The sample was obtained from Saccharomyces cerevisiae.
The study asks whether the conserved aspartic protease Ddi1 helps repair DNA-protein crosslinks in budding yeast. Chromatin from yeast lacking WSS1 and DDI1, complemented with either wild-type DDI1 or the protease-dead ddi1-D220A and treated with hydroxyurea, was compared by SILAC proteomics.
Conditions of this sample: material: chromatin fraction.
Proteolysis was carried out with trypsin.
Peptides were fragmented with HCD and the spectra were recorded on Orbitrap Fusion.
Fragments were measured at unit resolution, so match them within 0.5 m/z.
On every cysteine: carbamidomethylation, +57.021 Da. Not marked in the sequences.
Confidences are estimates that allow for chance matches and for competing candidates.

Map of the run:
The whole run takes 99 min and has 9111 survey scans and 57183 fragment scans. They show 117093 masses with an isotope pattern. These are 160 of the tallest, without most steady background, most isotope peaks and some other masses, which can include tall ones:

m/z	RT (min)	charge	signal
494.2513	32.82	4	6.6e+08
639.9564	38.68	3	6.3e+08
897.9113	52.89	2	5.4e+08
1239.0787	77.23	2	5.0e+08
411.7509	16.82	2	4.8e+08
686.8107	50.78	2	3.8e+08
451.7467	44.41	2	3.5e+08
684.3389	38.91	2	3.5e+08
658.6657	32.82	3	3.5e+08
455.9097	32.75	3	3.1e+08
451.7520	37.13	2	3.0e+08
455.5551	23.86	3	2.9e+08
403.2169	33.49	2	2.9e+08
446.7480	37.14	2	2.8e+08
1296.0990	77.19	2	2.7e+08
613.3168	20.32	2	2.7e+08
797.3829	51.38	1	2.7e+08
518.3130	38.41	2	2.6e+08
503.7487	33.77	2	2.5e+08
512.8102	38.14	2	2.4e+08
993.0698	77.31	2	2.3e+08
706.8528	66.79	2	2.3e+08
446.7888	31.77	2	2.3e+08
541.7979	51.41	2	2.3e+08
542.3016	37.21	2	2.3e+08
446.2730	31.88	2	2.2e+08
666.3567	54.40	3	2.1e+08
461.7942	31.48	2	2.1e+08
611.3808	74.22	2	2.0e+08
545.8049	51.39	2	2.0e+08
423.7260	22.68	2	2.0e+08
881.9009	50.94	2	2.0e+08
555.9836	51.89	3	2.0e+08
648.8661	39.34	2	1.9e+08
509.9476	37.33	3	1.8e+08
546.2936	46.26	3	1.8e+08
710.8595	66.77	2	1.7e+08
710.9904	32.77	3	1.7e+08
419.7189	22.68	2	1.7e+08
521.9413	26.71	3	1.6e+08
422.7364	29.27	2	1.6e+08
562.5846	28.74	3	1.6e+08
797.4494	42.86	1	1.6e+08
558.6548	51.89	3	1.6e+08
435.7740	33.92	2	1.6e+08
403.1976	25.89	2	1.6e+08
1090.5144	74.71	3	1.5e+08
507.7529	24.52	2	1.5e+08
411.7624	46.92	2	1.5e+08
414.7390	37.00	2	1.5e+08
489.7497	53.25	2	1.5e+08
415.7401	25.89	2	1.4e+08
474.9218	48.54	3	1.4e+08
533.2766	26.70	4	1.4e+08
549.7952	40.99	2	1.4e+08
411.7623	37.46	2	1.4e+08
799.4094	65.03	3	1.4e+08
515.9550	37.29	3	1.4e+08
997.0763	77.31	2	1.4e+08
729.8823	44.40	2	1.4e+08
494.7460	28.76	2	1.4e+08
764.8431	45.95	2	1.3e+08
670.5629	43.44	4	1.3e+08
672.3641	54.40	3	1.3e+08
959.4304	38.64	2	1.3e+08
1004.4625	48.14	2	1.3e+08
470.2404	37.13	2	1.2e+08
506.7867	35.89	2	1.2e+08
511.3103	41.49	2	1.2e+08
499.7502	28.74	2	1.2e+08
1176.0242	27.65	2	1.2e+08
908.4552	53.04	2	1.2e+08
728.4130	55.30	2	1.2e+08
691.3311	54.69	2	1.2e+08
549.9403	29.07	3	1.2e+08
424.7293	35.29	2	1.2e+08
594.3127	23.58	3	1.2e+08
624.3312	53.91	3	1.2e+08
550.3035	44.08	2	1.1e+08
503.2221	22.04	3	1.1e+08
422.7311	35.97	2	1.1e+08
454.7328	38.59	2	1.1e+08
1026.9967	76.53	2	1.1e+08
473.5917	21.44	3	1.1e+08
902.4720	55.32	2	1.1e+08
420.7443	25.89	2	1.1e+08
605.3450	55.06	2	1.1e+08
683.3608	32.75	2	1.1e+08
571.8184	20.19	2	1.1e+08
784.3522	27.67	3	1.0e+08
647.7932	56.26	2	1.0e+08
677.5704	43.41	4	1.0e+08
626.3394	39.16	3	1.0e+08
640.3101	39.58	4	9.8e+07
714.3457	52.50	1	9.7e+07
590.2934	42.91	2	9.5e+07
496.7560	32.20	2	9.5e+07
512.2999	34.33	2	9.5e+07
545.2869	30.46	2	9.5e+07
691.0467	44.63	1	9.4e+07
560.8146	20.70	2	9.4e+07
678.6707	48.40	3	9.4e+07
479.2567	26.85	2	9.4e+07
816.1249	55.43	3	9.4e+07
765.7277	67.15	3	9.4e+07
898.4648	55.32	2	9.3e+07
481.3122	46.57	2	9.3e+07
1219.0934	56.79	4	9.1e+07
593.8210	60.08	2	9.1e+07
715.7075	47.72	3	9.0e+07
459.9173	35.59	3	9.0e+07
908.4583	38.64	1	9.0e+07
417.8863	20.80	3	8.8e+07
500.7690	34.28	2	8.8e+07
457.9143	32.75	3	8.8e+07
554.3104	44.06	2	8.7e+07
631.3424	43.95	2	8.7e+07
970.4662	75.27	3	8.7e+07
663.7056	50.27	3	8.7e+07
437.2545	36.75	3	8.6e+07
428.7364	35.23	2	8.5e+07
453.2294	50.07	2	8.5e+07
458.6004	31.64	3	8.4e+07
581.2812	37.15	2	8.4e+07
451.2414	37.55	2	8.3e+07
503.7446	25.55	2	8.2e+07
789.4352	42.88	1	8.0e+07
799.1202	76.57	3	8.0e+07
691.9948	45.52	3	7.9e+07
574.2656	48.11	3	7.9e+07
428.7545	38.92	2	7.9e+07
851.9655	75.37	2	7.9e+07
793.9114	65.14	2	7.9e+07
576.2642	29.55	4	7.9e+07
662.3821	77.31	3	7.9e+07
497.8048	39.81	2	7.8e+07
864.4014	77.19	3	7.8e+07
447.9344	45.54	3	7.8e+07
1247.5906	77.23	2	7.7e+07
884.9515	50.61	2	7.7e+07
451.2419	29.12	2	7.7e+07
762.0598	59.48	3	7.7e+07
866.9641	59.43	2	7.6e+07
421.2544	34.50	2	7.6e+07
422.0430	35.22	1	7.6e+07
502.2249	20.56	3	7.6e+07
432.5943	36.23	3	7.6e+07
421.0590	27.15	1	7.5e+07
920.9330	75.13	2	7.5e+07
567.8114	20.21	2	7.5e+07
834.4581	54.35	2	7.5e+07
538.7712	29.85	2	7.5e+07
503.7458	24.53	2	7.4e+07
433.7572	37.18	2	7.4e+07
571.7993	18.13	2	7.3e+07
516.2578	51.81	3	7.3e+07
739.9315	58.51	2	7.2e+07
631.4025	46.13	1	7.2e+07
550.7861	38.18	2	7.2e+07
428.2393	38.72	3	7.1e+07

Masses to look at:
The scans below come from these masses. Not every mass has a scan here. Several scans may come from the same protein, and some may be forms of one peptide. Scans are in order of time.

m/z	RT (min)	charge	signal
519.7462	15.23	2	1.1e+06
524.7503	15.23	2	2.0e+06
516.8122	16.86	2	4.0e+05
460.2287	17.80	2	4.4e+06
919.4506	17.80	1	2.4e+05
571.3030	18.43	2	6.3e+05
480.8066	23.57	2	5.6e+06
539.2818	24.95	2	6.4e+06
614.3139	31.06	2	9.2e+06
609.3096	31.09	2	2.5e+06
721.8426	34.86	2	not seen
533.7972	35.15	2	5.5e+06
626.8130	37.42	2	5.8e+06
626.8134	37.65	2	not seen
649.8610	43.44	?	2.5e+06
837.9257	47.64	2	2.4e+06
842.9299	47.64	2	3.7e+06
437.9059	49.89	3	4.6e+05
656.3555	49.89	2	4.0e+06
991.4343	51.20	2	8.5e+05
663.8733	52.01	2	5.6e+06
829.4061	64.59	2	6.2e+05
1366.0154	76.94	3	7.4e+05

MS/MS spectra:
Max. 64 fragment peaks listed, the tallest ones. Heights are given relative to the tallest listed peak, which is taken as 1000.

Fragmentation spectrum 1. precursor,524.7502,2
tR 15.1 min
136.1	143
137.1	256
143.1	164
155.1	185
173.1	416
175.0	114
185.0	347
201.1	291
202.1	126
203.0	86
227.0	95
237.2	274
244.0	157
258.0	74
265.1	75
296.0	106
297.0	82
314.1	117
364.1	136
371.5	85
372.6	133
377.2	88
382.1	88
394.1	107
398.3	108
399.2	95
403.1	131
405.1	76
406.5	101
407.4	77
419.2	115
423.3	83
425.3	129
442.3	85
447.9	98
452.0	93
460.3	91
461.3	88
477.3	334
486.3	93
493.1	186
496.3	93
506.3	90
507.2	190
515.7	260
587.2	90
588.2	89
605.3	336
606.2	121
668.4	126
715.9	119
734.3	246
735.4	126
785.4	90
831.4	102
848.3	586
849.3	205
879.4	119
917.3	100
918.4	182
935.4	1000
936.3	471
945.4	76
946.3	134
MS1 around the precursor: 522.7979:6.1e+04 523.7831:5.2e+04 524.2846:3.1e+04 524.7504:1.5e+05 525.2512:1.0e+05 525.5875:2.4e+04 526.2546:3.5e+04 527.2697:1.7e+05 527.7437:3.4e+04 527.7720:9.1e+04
Peaks accounted for: 185.0 -> y1 +R(+10.01), 314.1 -> y2 +E, 477.3 -> y3 +Y, 605.3 -> y4 +Q, 734.3 -> y5 +E, 848.3 -> y6 +N, 935.4 -> y7 +S, 201.1 -> b2 +IS, 831.4 -> y6-NH3, 917.3 -> y7-H2O, 918.4 -> y7-NH3, 173.1 -> a2, 515.7 -> p-H2O^2+, 136.1 -> imm Y, 606.2 -> y4 isotope, 849.3 -> y6 isotope, 936.3 -> y7 isotope
Potential peptides:
- ISNEQYER(+10.01) - 99%
From: ATP-dependent 6-phosphofructokinase subunit beta (PFK2, P16862)

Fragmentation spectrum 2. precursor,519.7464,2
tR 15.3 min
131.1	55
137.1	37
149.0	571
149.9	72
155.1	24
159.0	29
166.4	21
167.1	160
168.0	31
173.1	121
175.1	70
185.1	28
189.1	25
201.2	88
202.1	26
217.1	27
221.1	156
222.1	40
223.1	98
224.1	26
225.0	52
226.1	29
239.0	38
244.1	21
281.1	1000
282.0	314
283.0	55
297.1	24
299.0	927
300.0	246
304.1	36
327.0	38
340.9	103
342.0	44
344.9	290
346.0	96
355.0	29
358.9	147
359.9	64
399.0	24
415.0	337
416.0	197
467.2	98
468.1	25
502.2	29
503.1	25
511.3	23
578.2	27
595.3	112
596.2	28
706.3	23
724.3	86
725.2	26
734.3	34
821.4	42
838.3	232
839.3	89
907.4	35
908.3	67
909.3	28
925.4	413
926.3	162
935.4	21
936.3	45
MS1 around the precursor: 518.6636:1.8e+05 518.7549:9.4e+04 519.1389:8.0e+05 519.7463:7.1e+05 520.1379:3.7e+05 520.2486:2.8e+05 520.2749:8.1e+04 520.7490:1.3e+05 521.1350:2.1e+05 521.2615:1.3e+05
Against scan 1, this peptide measures about 10.01 Da lighter. The peaks in common include scan 1's b2. Moved by the same mass: that scan's y1 to 175.1, y2 to 304.1, y3 to 467.2, y4 to 595.3, y5 to 724.3.
Peaks accounted for: 175.1 -> y1 +R, 304.1 -> y2 +E, 467.2 -> y3 +Y, 595.3 -> y4 +Q, 724.3 -> y5 +E, 838.3 -> y6 +N, 925.4 -> y7 +S, 201.2 -> b2 +IS, 578.2 -> y4-NH3, 706.3 -> y5-H2O, 821.4 -> y6-NH3, 907.4 -> y7-H2O, 908.3 -> y7-NH3, 297.1 -> b3-H2O, 173.1 -> a2, 468.1 -> y3 isotope, 596.2 -> y4 isotope, 725.2 -> y5 isotope, 839.3 -> y6 isotope, 909.3 -> y7-NH3 isotope, 926.3 -> y7 isotope
Potential peptides:
- ISNEQYER - 99%
From: ATP-dependent 6-phosphofructokinase subunit beta (PFK2, P16862)

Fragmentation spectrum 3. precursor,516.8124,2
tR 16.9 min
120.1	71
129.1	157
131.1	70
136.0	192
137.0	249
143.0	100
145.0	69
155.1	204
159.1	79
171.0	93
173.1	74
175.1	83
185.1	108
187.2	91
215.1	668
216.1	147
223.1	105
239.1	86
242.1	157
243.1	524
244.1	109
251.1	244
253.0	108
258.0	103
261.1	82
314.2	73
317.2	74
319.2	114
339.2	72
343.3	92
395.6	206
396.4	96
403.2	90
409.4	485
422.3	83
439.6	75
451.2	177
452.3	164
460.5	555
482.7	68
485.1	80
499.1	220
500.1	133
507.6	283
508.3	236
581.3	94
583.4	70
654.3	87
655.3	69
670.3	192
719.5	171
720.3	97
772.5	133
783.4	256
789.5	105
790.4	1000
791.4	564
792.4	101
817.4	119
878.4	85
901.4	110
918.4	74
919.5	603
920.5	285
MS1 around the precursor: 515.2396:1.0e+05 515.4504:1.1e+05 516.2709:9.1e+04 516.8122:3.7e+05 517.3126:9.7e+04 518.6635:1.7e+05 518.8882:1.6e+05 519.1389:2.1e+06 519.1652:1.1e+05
Peaks accounted for: 155.1 -> y1 +K(+8.01), 242.1 -> y2 +S, 719.5 -> y6, 790.4 -> y7 +A, 919.5 -> y8 +E, 460.5 -> y8^2+, 243.1 -> b2 +IE, 314.2 -> b3 +A, 581.3 -> b5 +TR(+10.01), 878.4 -> b8 +PLS, 137.0 -> y1-H2O, 772.5 -> y7-H2O, 215.1 -> a2, 720.3 -> y6 isotope, 920.5 -> y8 isotope
Potential peptides:
- IEATR(+10.01)PLSK(+8.01) - 99%
From: Small ribosomal subunit protein uS17m (MRPS17, Q03246)

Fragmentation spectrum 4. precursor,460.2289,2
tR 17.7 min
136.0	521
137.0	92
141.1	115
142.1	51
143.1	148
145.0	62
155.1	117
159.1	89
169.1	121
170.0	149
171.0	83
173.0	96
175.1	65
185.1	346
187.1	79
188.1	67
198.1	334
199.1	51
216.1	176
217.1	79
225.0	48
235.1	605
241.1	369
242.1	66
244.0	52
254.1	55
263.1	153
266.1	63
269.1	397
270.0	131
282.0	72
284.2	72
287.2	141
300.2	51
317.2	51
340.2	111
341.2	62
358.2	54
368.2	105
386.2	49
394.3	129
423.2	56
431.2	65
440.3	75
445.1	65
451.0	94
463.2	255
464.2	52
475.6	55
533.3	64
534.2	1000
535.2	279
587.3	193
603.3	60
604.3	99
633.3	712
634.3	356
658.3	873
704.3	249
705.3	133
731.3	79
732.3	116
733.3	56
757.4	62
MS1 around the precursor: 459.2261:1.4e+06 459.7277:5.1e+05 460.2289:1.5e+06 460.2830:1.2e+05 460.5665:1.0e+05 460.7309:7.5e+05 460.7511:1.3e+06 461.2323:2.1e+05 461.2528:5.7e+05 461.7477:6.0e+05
Peaks accounted for: 185.1 -> y1 +R(+10.01), 300.2 -> y2 +D, 463.2 -> y3 +Y, 534.2 -> y4 +A, 633.3 -> y5 +V, 317.2 -> y5^2+, 704.3 -> y6 +A, 216.1 -> b3 +GGT, 287.2 -> b4 +A, 386.2 -> b5 +V, 445.1 -> y3-H2O, 394.3 -> y7-H2O^2+, 198.1 -> b3-H2O, 269.1 -> b4-H2O, 368.2 -> b5-H2O, 358.2 -> a5, 136.0 -> imm Y, 464.2 -> y3 isotope, 535.2 -> y4 isotope, 634.3 -> y5 isotope, 705.3 -> y6 isotope
Potential peptides:
- GGTAVAYDR(+10.01) - 99%
From: ATP-dependent 6-phosphofructokinase subunit beta (PFK2, P16862)

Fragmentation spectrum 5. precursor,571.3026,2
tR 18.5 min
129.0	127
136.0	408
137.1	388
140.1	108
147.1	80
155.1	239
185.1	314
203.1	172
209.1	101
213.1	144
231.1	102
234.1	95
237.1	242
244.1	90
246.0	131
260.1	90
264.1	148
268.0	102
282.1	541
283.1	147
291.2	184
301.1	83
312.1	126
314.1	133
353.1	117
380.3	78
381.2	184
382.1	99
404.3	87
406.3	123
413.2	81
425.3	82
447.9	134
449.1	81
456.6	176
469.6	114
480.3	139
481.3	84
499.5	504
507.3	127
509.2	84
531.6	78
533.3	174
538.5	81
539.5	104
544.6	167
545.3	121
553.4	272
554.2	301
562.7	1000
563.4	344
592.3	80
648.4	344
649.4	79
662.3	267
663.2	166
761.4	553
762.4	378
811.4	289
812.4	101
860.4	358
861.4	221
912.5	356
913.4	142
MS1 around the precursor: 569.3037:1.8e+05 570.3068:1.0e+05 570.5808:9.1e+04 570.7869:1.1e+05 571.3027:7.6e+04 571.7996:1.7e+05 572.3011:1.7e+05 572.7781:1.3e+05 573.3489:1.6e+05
Peaks accounted for: 185.1 -> y1 +R(+10.01), 662.3 -> y5, 761.4 -> y6 +V, 860.4 -> y7 +V, 499.5 -> y8^2+ +H, 282.1 -> b3 +GSH, 381.2 -> b4 +V, 480.3 -> b5 +V, 264.1 -> b3-H2O, 353.1 -> a4, 562.7 -> p-H2O^2+, 136.0 -> imm Y, 861.4 -> y7 isotope
Potential peptides:
- GSHVVYNSIR(+10.01) - 99%
From: ATP-dependent 6-phosphofructokinase subunit beta (PFK2, P16862)

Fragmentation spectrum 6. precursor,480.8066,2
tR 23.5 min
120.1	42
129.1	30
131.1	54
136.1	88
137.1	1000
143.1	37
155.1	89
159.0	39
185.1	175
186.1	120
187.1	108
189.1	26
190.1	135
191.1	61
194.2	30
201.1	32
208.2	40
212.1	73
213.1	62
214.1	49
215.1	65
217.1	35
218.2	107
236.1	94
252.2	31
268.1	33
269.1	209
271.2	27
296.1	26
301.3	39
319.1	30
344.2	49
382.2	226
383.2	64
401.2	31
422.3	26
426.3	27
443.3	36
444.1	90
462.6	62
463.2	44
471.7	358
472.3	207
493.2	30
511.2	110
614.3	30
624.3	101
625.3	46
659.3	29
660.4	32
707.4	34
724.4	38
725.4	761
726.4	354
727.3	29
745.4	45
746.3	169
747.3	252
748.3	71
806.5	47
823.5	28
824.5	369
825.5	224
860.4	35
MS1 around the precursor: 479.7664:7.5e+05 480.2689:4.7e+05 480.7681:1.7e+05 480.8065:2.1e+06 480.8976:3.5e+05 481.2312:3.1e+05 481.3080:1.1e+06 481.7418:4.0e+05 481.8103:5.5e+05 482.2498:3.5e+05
Peaks accounted for: 155.1 -> y1 +K(+8.01), 212.1 -> y2 +G, 269.1 -> y3 +G, 382.2 -> y4 +L, 511.2 -> y5 +E, 624.3 -> y6 +L, 725.4 -> y7 +T, 824.5 -> y8 +V, 236.1 -> b2 +K(+8.01)V, 137.1 -> y1-H2O, 194.2 -> y2-H2O, 252.2 -> y3-NH3, 493.2 -> y5-H2O, 707.4 -> y7-H2O, 218.2 -> b2-H2O, 319.1 -> b3-H2O, 208.2 -> a2, 422.3 -> a4, 471.7 -> p-H2O^2+, 383.2 -> y4 isotope, 625.3 -> y6 isotope, 726.4 -> y7 isotope, 825.5 -> y8 isotope
Potential peptides:
- K(+8.01)VTLELGGK(+8.01) - 99%
From: Potassium-activated aldehyde dehydrogenase, mitochondrial (ALD4, P46367) (or a close relative)

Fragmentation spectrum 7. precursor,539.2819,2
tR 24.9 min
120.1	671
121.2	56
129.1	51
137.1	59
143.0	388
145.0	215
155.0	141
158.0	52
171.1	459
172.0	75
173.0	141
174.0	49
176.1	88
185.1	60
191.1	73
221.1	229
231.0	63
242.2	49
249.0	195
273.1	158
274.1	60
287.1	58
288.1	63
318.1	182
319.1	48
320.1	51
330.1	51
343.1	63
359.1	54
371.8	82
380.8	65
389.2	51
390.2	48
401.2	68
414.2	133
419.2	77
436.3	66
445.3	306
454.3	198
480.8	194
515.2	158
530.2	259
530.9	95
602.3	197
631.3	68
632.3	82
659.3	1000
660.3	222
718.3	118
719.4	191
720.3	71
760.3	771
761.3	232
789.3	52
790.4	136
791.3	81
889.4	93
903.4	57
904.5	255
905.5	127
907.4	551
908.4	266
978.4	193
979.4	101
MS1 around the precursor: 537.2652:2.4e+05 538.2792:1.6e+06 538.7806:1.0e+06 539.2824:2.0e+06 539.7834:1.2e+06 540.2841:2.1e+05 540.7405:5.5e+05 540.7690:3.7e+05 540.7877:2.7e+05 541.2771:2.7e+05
Peaks accounted for: 185.1 -> y1 +R(+10.01), 242.2 -> y2 +G, 343.1 -> y3 +T, 414.2 -> y4 +A, 515.2 -> y5 +T, 602.3 -> y6 +S, 659.3 -> y7 +G, 330.1 -> y7^2+, 760.3 -> y8 +T, 380.8 -> y8^2+, 907.4 -> y9 +F, 454.3 -> y9^2+, 978.4 -> y10 +A, 171.1 -> b2 +VA, 318.1 -> b3 +F, 419.2 -> b4 +T, 371.8 -> y8-H2O^2+, 889.4 -> y9-H2O, 445.3 -> y9-H2O^2+, 480.8 -> y10-H2O^2+, 401.2 -> b4-H2O, 143.0 -> a2, 530.2 -> p-H2O^2+, 120.1 -> imm F, 660.3 -> y7 isotope, 761.3 -> y8 isotope, 908.4 -> y9 isotope, 979.4 -> y10 isotope
Potential peptides:
- VAFTGSTATGR(+10.01) - 99%
From: Potassium-activated aldehyde dehydrogenase, mitochondrial (ALD4, P46367)

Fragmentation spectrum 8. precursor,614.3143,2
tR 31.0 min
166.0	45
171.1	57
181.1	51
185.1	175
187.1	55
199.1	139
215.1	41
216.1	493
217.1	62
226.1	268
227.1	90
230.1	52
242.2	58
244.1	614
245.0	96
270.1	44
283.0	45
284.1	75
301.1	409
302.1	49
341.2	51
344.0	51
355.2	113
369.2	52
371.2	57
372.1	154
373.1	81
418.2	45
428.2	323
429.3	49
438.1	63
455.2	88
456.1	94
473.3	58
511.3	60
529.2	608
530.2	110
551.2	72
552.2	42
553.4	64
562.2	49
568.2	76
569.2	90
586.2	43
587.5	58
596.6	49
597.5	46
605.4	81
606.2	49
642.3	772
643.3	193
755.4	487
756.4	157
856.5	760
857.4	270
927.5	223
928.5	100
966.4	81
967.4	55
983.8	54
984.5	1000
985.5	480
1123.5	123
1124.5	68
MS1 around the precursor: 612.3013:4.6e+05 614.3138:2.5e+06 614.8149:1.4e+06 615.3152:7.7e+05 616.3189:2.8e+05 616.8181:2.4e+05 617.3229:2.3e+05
Peaks accounted for: 185.1 -> y1 +R(+10.01), 371.2 -> y3 +GE, 428.2 -> y4 +G, 529.2 -> y5 +T, 642.3 -> y6 +I, 755.4 -> y7 +L, 856.5 -> y8 +T, 927.5 -> y9 +A, 984.5 -> y10 +G, 244.1 -> b2 +NE, 301.1 -> b3 +G, 372.1 -> b4 +A, 473.3 -> b5 +T, 586.2 -> b6 +L, 857.4 -> b9 +ITG, 511.3 -> y5-H2O, 966.4 -> y10-H2O, 226.1 -> b2-H2O, 283.0 -> b3-H2O, 284.1 -> b3-NH3, 355.2 -> b4-NH3, 455.2 -> b5-H2O, 456.1 -> b5-NH3, 568.2 -> b6-H2O, 569.2 -> b6-NH3, 216.1 -> a2, 605.4 -> p-H2O^2+, 429.3 -> y4 isotope, 530.2 -> y5 isotope, 643.3 -> y6 isotope, 756.4 -> y7 isotope, 928.5 -> y9 isotope, 985.5 -> y10 isotope
Potential peptides:
- NEGATLITGGER(+10.01) - 99%
From: Potassium-activated aldehyde dehydrogenase, mitochondrial (ALD4, P46367)

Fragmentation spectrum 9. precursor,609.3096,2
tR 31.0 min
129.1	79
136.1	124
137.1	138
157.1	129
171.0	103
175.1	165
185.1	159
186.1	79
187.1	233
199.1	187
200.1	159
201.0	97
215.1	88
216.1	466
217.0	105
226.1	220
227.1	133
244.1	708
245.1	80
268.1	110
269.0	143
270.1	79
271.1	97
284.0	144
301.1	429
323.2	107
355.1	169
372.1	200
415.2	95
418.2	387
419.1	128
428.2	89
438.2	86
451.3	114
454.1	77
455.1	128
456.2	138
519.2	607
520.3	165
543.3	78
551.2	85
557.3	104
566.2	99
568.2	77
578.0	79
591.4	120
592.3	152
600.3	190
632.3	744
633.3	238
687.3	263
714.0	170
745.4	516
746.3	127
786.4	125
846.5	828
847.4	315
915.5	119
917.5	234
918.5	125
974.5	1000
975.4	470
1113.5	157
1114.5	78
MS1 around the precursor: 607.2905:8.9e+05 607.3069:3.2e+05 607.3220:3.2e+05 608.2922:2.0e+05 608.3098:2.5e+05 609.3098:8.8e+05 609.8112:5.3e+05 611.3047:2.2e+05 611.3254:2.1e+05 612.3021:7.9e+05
Compared with scan 8, this peptide measures about 10.01 Da lighter. Recurring here: scan 8's b2, b3 and b4. Moved by the same mass: that scan's y1 to 175.1, y4 to 418.2, y5 to 519.2, y6 to 632.3, y7 to 745.4.
Peaks accounted for: 175.1 -> y1 +R, 418.2 -> y4 +GGE, 519.2 -> y5 +T, 632.3 -> y6 +I, 745.4 -> y7 +L, 846.5 -> y8 +T, 917.5 -> y9 +A, 974.5 -> y10 +G, 244.1 -> b2 +NE, 301.1 -> b3 +G, 372.1 -> b4 +A, 157.1 -> y1-H2O, 543.3 -> y11-H2O^2+, 226.1 -> b2-H2O, 284.0 -> b3-NH3, 355.1 -> b4-NH3, 455.1 -> b5-H2O, 456.2 -> b5-NH3, 568.2 -> b6-H2O, 216.1 -> a2, 600.3 -> p-H2O^2+, 419.1 -> y4 isotope, 520.3 -> y5 isotope, 633.3 -> y6 isotope, 746.3 -> y7 isotope, 847.4 -> y8 isotope, 918.5 -> y9 isotope, 975.4 -> y10 isotope
Potential peptides:
- NEGATLITGGER - 99%
From: Potassium-activated aldehyde dehydrogenase, mitochondrial (ALD4, P46367)

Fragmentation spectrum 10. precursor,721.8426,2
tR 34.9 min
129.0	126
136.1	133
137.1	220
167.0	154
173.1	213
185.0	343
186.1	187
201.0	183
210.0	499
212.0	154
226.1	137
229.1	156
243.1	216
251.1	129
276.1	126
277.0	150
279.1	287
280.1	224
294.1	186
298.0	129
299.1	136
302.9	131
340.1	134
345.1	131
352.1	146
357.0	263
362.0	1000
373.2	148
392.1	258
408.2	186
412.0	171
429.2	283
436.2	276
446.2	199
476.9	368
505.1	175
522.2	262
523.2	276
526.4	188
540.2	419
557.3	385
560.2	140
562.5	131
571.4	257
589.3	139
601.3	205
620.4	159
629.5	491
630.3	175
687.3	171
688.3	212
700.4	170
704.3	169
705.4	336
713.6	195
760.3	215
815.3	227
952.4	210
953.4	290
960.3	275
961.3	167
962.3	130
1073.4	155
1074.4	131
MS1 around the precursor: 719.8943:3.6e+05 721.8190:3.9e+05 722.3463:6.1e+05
Peaks accounted for: 185.0 -> y1 +R(+10.01), 571.4 -> y5, 700.4 -> y6 +E, 815.3 -> y7 +D, 408.2 -> y7^2+, 952.4 -> y8 +H, 476.9 -> y8^2+, 526.4 -> y9^2+ +V, 279.1 -> b2 +DY, 392.1 -> b3 +L, 167.0 -> y1-H2O, 251.1 -> a2, 136.1 -> imm Y
Potential peptides:
- DYLVHDEGEISR(+10.01) - 99%
From: Small ribosomal subunit protein uS17m (MRPS17, Q03246)

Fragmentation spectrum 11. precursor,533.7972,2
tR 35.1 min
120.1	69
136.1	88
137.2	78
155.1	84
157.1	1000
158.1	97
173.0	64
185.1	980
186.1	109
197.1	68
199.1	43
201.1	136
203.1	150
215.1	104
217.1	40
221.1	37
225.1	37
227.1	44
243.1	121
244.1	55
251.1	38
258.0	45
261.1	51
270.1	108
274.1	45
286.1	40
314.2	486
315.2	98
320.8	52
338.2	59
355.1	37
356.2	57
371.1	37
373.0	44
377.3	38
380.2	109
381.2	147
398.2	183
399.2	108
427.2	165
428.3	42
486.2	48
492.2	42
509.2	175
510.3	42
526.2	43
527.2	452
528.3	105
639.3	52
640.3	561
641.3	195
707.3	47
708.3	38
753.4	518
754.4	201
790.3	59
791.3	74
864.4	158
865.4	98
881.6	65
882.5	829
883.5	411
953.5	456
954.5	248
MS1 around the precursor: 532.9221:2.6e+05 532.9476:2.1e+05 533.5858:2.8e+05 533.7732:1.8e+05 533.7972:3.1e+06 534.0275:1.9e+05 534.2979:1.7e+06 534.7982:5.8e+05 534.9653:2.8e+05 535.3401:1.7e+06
Peaks accounted for: 155.1 -> y1 +K(+8.01), 270.1 -> y2 +D, 398.2 -> y3 +Q, 527.2 -> y4 +E, 640.3 -> y5 +I, 320.8 -> y5^2+, 753.4 -> y6 +L, 377.3 -> y6^2+, 882.5 -> y7 +E, 953.5 -> y8 +A, 185.1 -> b2 +LA, 314.2 -> b3 +E, 427.2 -> b4 +L, 380.2 -> y3-H2O, 381.2 -> y3-NH3, 509.2 -> y4-H2O, 864.4 -> y7-H2O, 157.1 -> a2, 286.1 -> a3, 428.3 -> b4 isotope, 528.3 -> y4 isotope, 641.3 -> y5 isotope, 754.4 -> y6 isotope, 883.5 -> y7 isotope, 954.5 -> y8 isotope
Potential peptides:
- LAELIEQDK(+8.01) - 99%
From: Potassium-activated aldehyde dehydrogenase, mitochondrial (ALD4, P46367)

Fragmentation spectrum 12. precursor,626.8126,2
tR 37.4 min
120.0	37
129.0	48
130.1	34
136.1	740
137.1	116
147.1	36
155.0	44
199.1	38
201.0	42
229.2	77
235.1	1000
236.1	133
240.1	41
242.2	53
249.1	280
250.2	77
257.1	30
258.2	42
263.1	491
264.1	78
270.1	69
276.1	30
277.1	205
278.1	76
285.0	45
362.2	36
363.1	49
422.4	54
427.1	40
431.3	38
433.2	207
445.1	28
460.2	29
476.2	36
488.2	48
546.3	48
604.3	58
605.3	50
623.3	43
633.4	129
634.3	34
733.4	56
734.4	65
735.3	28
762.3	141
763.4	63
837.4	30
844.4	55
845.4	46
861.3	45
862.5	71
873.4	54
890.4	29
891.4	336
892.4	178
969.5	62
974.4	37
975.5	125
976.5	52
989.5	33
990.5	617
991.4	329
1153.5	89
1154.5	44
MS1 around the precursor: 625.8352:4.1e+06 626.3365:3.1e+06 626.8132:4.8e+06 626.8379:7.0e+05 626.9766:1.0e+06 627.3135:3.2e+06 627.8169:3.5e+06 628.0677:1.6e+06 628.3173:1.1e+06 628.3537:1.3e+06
Peaks accounted for: 155.0 -> y1 +K(+8.01), 270.1 -> y2 +D, 433.2 -> y3 +Y, 546.3 -> y4 +I, 633.4 -> y5 +S, 762.3 -> y6 +E, 891.4 -> y7 +E, 990.5 -> y8 +V, 1153.5 -> y9 +Y, 263.1 -> b2 +VY, 362.2 -> b3 +V, 873.4 -> y7-H2O, 235.1 -> a2, 136.1 -> imm Y, 634.3 -> y5 isotope, 763.4 -> y6 isotope, 892.4 -> y7 isotope, 991.4 -> y8 isotope, 1154.5 -> y9 isotope
Potential peptides:
- VYVEESIYDK(+8.01) - 99%
From: Potassium-activated aldehyde dehydrogenase, mitochondrial (ALD4, P46367)

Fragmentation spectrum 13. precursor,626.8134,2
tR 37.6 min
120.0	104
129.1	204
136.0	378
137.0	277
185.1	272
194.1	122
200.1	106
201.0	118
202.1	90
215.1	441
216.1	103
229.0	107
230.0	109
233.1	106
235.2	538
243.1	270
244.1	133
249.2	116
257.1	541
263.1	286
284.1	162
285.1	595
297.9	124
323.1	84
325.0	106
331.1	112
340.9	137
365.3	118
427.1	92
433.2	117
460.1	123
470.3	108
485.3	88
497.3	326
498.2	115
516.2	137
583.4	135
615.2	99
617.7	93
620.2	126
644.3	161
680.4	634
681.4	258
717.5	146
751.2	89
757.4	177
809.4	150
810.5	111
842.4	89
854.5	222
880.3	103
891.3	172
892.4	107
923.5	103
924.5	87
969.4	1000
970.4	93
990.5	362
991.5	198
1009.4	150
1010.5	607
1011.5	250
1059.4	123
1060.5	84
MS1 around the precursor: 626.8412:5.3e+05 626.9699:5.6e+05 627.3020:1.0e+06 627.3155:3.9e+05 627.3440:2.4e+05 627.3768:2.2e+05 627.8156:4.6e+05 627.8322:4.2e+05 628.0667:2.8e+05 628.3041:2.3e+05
Peaks accounted for: 433.2 -> y3 +YDK(+8.01), 891.3 -> y7, 990.5 -> y8 +V, 263.1 -> b2 +VY, 620.2 -> b5 +VEE, 235.2 -> a2, 617.7 -> p-H2O^2+, 136.0 -> imm Y, 892.4 -> y7 isotope, 991.5 -> y8 isotope
Potential peptides:
- VYVEESIYDK(+8.01) - 35%
From: Potassium-activated aldehyde dehydrogenase, mitochondrial (ALD4, P46367), if the peptide is right

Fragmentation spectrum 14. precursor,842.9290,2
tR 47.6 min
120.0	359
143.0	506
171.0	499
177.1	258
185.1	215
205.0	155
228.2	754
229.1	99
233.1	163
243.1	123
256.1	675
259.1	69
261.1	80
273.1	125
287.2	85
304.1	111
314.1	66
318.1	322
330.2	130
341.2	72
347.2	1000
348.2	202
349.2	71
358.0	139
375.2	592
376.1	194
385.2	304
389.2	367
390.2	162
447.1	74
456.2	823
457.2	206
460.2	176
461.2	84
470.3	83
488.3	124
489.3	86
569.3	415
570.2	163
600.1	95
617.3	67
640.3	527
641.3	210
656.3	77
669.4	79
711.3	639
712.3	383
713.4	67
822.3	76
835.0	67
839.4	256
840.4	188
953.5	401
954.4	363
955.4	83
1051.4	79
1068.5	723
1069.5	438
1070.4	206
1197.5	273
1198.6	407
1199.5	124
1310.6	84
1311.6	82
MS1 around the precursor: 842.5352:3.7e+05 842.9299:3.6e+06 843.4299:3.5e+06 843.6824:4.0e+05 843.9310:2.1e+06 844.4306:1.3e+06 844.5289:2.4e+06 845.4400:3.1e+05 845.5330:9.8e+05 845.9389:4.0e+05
Peaks accounted for: 185.1 -> y1 +R(+10.01), 256.1 -> y2 +A, 385.2 -> y3 +E, 456.2 -> y4 +A, 569.3 -> y5 +I, 640.3 -> y6 +A, 711.3 -> y7 +A, 839.4 -> y8 +Q, 953.5 -> y9 +N, 1068.5 -> y10 +D, 1197.5 -> y11 +E, 1310.6 -> y12 +I, 656.3 -> y12^2+, 171.0 -> b2 +AV, 228.2 -> b3 +G, 375.2 -> b4 +F, 488.3 -> b5 +I, 617.3 -> b6 +E, 822.3 -> y8-NH3, 1051.4 -> y10-NH3, 470.3 -> b5-H2O, 143.0 -> a2, 347.2 -> a4, 460.2 -> a5, 120.0 -> imm F, 376.1 -> b4 isotope, 457.2 -> y4 isotope, 570.2 -> y5 isotope, 641.3 -> y6 isotope, 712.3 -> y7 isotope, 1069.5 -> y10 isotope, 1311.6 -> y12 isotope
Potential peptides:
- AVGFIEDNQAAIAEAR(+10.01) - 99%
From: a variant or close relative of ATP-dependent 6-phosphofructokinase subunit beta (PFK2, P16862)

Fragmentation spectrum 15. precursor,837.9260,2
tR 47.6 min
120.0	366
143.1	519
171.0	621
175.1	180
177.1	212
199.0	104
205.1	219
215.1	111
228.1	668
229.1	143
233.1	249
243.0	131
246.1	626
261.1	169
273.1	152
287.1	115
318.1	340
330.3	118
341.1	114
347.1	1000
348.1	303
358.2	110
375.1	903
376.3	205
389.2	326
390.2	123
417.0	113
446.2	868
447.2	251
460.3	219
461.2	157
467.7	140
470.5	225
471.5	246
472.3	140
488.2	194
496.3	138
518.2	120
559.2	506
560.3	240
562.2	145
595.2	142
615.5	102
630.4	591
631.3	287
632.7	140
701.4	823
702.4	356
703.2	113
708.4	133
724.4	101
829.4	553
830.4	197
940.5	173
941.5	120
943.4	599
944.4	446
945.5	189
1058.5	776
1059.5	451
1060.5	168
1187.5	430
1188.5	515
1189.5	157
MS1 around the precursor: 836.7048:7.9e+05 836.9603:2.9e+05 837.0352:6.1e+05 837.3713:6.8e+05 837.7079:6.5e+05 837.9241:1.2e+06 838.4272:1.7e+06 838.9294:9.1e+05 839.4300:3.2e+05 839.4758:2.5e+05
Compared with scan 14, this peptide measures about 10.01 Da lighter. Shared peaks include that scan's b2, b3 and b5. Moved by the same mass: that scan's y1 to 175.1, y2 to 246.1, y4 to 446.2, y5 to 559.2, y6 to 630.4.
Peaks accounted for: 175.1 -> y1 +R, 246.1 -> y2 +A, 446.2 -> y4 +AE, 559.2 -> y5 +I, 630.4 -> y6 +A, 701.4 -> y7 +A, 829.4 -> y8 +Q, 943.4 -> y9 +N, 1058.5 -> y10 +D, 1187.5 -> y11 +E, 724.4 -> y13^2+ +FI, 171.0 -> b2 +AV, 228.1 -> b3 +G, 488.2 -> b5 +FI, 143.1 -> a2, 347.1 -> a4, 460.3 -> a5, 358.2 -> y3-NH3 or b4-NH3, 375.1 -> y3 or b4, 120.0 -> imm F, 447.2 -> y4 isotope, 560.3 -> y5 isotope, 631.3 -> y6 isotope, 702.4 -> y7 isotope, 830.4 -> y8 isotope, 944.4 -> y9 isotope, 1059.5 -> y10 isotope
Potential peptides:
- AVGFIEDNQAAIAEAR - 99%
From: a variant or close relative of ATP-dependent 6-phosphofructokinase subunit beta (PFK2, P16862)

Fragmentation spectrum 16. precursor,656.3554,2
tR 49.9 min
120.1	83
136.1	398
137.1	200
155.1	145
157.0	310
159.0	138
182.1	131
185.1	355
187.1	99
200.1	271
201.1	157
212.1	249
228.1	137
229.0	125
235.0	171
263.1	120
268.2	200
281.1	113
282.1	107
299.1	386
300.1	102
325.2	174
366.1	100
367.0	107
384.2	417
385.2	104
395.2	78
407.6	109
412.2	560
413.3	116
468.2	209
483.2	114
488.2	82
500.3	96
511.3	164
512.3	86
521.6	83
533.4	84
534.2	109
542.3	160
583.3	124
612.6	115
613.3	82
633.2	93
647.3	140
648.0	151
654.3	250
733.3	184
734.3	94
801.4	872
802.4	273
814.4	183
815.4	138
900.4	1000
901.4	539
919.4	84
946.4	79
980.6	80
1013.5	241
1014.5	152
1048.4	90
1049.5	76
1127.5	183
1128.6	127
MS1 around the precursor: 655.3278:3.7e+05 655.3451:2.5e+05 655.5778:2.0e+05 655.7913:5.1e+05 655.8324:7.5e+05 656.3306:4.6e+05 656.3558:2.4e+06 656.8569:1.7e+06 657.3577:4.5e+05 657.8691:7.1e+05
Peaks accounted for: 155.1 -> y1 +K(+8.01), 268.2 -> y2 +L, 468.2 -> y4 +AE, 583.3 -> y5 +D, 654.3 -> y6 +A, 801.4 -> y7 +F, 900.4 -> y8 +V, 1013.5 -> y9 +I, 1127.5 -> y10 +N, 185.1 -> b2 +SP, 299.1 -> b3 +N, 412.2 -> b4 +I, 511.3 -> b5 +V, 281.1 -> b3-H2O, 395.2 -> b4-NH3, 157.0 -> a2, 384.2 -> a4, 483.2 -> a5, 647.3 -> p-H2O^2+, 120.1 -> imm F, 413.3 -> b4 isotope, 802.4 -> y7 isotope, 901.4 -> y8 isotope, 1014.5 -> y9 isotope, 1128.6 -> y10 isotope
Potential peptides:
- SPNIVFADAELK(+8.01) - 99%
From: Potassium-activated aldehyde dehydrogenase, mitochondrial (ALD4, P46367)

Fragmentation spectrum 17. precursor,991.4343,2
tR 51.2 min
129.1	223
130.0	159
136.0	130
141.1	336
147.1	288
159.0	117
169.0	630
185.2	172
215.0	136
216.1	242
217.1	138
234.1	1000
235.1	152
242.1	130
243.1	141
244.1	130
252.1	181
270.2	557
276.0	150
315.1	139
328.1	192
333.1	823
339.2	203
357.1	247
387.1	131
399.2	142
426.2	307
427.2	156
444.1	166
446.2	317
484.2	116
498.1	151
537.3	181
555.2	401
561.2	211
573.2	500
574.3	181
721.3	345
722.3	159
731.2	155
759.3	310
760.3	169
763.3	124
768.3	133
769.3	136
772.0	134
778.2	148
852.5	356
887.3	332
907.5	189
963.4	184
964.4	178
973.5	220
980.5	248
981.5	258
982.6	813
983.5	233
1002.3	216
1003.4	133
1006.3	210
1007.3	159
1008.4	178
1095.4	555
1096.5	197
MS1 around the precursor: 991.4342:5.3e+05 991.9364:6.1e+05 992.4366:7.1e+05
Peaks accounted for: 147.1 -> y1 +K, 234.1 -> y2 +S, 333.1 -> y3 +V, 446.2 -> y4 +I, 561.2 -> y5 +D, 721.3 -> y6 +C, 852.5 -> y7 +M, 980.5 -> y8 +Q, 1095.4 -> y9 +D, 907.5 -> y15^2+, 169.0 -> b2 +PA, 270.2 -> b3 +T, 357.1 -> b4 +S, 444.1 -> b5 +S, 573.2 -> b6 +E, 759.3 -> b7 +W, 887.3 -> b8 +Q, 1002.3 -> b9 +D, 129.1 -> y1-H2O, 216.1 -> y2-H2O, 315.1 -> y3-H2O, 963.4 -> y8-NH3, 252.1 -> b3-H2O, 339.2 -> b4-H2O, 555.2 -> b6-H2O, 141.1 -> a2, 242.1 -> a3, 731.2 -> a7, 982.6 -> p-H2O^2+, 159.0 -> imm W, 574.3 -> b6 isotope, 722.3 -> y6 isotope, 760.3 -> b7 isotope, 1003.4 -> b9 isotope, 1096.5 -> y9 isotope
Potential peptides:
- PATSSEWQDQMCDIVSK - 99%
From: ATP-dependent 6-phosphofructokinase subunit beta (PFK2, P16862)

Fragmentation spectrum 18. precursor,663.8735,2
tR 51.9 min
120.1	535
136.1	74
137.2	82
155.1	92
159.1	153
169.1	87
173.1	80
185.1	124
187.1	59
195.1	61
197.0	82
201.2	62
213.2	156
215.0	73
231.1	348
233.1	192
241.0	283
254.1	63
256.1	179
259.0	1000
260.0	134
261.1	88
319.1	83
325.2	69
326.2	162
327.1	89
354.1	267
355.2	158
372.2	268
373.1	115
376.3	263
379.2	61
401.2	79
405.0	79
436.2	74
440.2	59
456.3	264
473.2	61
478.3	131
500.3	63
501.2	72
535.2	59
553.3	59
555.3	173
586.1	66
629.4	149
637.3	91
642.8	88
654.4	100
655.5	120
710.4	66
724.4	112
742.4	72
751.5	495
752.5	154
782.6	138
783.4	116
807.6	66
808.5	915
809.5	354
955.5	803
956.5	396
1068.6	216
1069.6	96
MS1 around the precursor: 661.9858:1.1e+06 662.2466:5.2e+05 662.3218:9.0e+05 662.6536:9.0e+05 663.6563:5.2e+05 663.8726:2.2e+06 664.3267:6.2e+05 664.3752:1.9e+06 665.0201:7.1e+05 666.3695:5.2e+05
Peaks accounted for: 155.1 -> y1 +K(+8.01), 256.1 -> y2 +T, 456.3 -> y4 +TV, 555.3 -> y5 +V, 654.4 -> y6 +V, 751.5 -> y7 +P, 376.3 -> y7^2+, 808.5 -> y8 +G, 405.0 -> y8^2+, 955.5 -> y9 +F, 478.3 -> y9^2+, 1068.6 -> y10 +I, 259.0 -> b2 +EE, 372.2 -> b3 +I, 137.2 -> y1-H2O, 637.3 -> y6-NH3, 241.0 -> b2-H2O, 354.1 -> b3-H2O, 501.2 -> b4-H2O, 231.1 -> a2, 120.1 -> imm F, 752.5 -> y7 isotope, 809.5 -> y8 isotope, 956.5 -> y9 isotope, 1069.6 -> y10 isotope
Potential peptides:
- EEIFGPVVTVTK(+8.01) - 99%
From: Potassium-activated aldehyde dehydrogenase, mitochondrial (ALD4, P46367)

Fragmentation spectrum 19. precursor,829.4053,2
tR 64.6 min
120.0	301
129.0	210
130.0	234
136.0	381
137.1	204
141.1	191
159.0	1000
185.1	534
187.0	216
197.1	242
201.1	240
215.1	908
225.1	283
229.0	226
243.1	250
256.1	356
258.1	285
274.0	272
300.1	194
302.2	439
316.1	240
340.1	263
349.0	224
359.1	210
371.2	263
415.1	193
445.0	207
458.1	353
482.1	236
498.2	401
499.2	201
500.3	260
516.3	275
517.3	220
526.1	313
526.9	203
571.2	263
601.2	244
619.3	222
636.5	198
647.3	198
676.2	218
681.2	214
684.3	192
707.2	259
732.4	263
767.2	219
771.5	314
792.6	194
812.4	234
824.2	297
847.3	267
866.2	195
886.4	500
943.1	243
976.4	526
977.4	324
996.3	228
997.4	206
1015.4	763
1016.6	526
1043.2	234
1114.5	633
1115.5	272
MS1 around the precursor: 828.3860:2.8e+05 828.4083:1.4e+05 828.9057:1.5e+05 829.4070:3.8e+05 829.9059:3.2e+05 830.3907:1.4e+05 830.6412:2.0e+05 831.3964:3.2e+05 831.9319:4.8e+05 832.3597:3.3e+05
Peaks accounted for: 256.1 -> y2 +TK(+8.01), 371.2 -> y3 +D, 458.1 -> y4 +S, 571.2 -> y5 +L, 684.3 -> y6 +L, 771.5 -> y7 +S, 886.4 -> y8 +D, 1015.4 -> y9 +E, 1114.5 -> y10 +V, 243.1 -> b2 +EI, 225.1 -> b2-H2O, 340.1 -> b3-H2O, 526.1 -> b4-H2O, 215.1 -> a2, 516.3 -> a4, 159.0 -> imm W, 1016.6 -> y9 isotope, 1115.5 -> y10 isotope
Potential peptides:
- EIDWVEDSLLSDTK(+8.01) - 99%
From: Sister chromatid cohesion protein PDS5 (PDS5, Q04264)

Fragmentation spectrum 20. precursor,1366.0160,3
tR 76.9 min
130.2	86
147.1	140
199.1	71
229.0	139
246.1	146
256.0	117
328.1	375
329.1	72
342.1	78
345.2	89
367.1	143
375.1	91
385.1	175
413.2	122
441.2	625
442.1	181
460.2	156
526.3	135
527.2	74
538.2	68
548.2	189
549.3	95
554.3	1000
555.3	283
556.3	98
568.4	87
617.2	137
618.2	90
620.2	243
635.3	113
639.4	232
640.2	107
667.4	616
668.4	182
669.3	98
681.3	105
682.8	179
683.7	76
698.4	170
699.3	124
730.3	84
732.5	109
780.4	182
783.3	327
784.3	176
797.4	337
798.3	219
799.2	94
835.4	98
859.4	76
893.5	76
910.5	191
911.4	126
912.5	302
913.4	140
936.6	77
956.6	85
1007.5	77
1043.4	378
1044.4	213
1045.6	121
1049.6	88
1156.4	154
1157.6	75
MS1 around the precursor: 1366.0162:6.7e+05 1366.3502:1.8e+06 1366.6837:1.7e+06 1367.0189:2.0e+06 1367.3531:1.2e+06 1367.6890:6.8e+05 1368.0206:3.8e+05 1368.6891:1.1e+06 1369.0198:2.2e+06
Peaks accounted for: 147.1 -> y1 +K, 246.1 -> y2 +V, 345.2 -> y3 +V, 460.2 -> y4 +D, 620.2 -> y5 +C, 783.3 -> y6 +Y, 912.5 -> y7 +E, 1043.4 -> y8 +M, 1156.4 -> y9 +L, 342.1 -> b3 +IPM, 441.2 -> b4 +V, 554.3 -> b5 +L, 667.4 -> b6 +I, 835.4 -> b8 +PA, 936.6 -> b9 +T, 413.2 -> a4, 526.3 -> a5, 639.4 -> a6, 1049.6 -> b10 or b20^2+, 442.1 -> b4 isotope, 555.3 -> b5 isotope, 668.4 -> b6 isotope, 784.3 -> y6 isotope, 913.4 -> y7 isotope, 1044.4 -> y8 isotope, 1157.6 -> y9 isotope
Potential peptides:
- IPMVLIPATLSNNVPGTEYSLGSDTALNALMEYCDVVK - 90%
From: ATP-dependent 6-phosphofructokinase subunit beta (PFK2, P16862)

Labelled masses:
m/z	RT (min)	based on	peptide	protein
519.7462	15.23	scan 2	ISNEQYER	PFK2
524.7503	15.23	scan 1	ISNEQYER(+10.01)	PFK2
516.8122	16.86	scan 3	IEATR(+10.01)PLSK(+8.01)	MRPS17
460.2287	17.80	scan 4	GGTAVAYDR(+10.01)	PFK2
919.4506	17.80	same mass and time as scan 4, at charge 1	GGTAVAYDR(+10.01)	PFK2
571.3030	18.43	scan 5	GSHVVYNSIR(+10.01)	PFK2
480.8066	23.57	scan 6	K(+8.01)VTLELGGK(+8.01)	ALD4 (or a close relative)
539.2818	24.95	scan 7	VAFTGSTATGR(+10.01)	ALD4
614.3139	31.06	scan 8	NEGATLITGGER(+10.01)	ALD4
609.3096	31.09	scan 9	NEGATLITGGER	ALD4
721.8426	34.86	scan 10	DYLVHDEGEISR(+10.01)	MRPS17
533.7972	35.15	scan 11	LAELIEQDK(+8.01)	ALD4
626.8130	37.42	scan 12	VYVEESIYDK(+8.01)	ALD4
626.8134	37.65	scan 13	VYVEESIYDK(+8.01) (only a guess)	ALD4, if the peptide is right
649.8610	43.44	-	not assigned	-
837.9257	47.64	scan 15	AVGFIEDNQAAIAEAR	a variant or close relative of PFK2
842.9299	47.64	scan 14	AVGFIEDNQAAIAEAR(+10.01)	a variant or close relative of PFK2
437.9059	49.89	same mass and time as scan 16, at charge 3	SPNIVFADAELK(+8.01)	ALD4
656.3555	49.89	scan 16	SPNIVFADAELK(+8.01)	ALD4
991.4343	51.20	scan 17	PATSSEWQDQMCDIVSK	PFK2
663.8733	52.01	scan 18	EEIFGPVVTVTK(+8.01)	ALD4
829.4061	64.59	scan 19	EIDWVEDSLLSDTK(+8.01)	PDS5
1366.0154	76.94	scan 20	IPMVLIPATLSNNVPGTEYSLGSDTALNALMEYCDVVK	PFK2

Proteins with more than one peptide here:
- Scans 1, 2, 4, 5, 14, 15, 17 and 20: 6 peptides of ATP-dependent 6-phosphofructokinase subunit beta (PFK2, P16862) or of its close relatives.
- Scans 3 and 10: 2 peptides of Small ribosomal subunit protein uS17m (MRPS17, Q03246). These scans cover residues 42-53 and 60-68 of its 237 residues.
- Scans 6, 7, 8, 9, 11, 12, 16 and 18: 7 peptides of Potassium-activated aldehyde dehydrogenase, mitochondrial (ALD4, P46367). These scans cover residues 115-123, 264-274, 286-306, 330-339, 384-395 and 420-431 of its 519 residues. 1 of the peptides could also come from a close relative. Scan 13 may belong here too.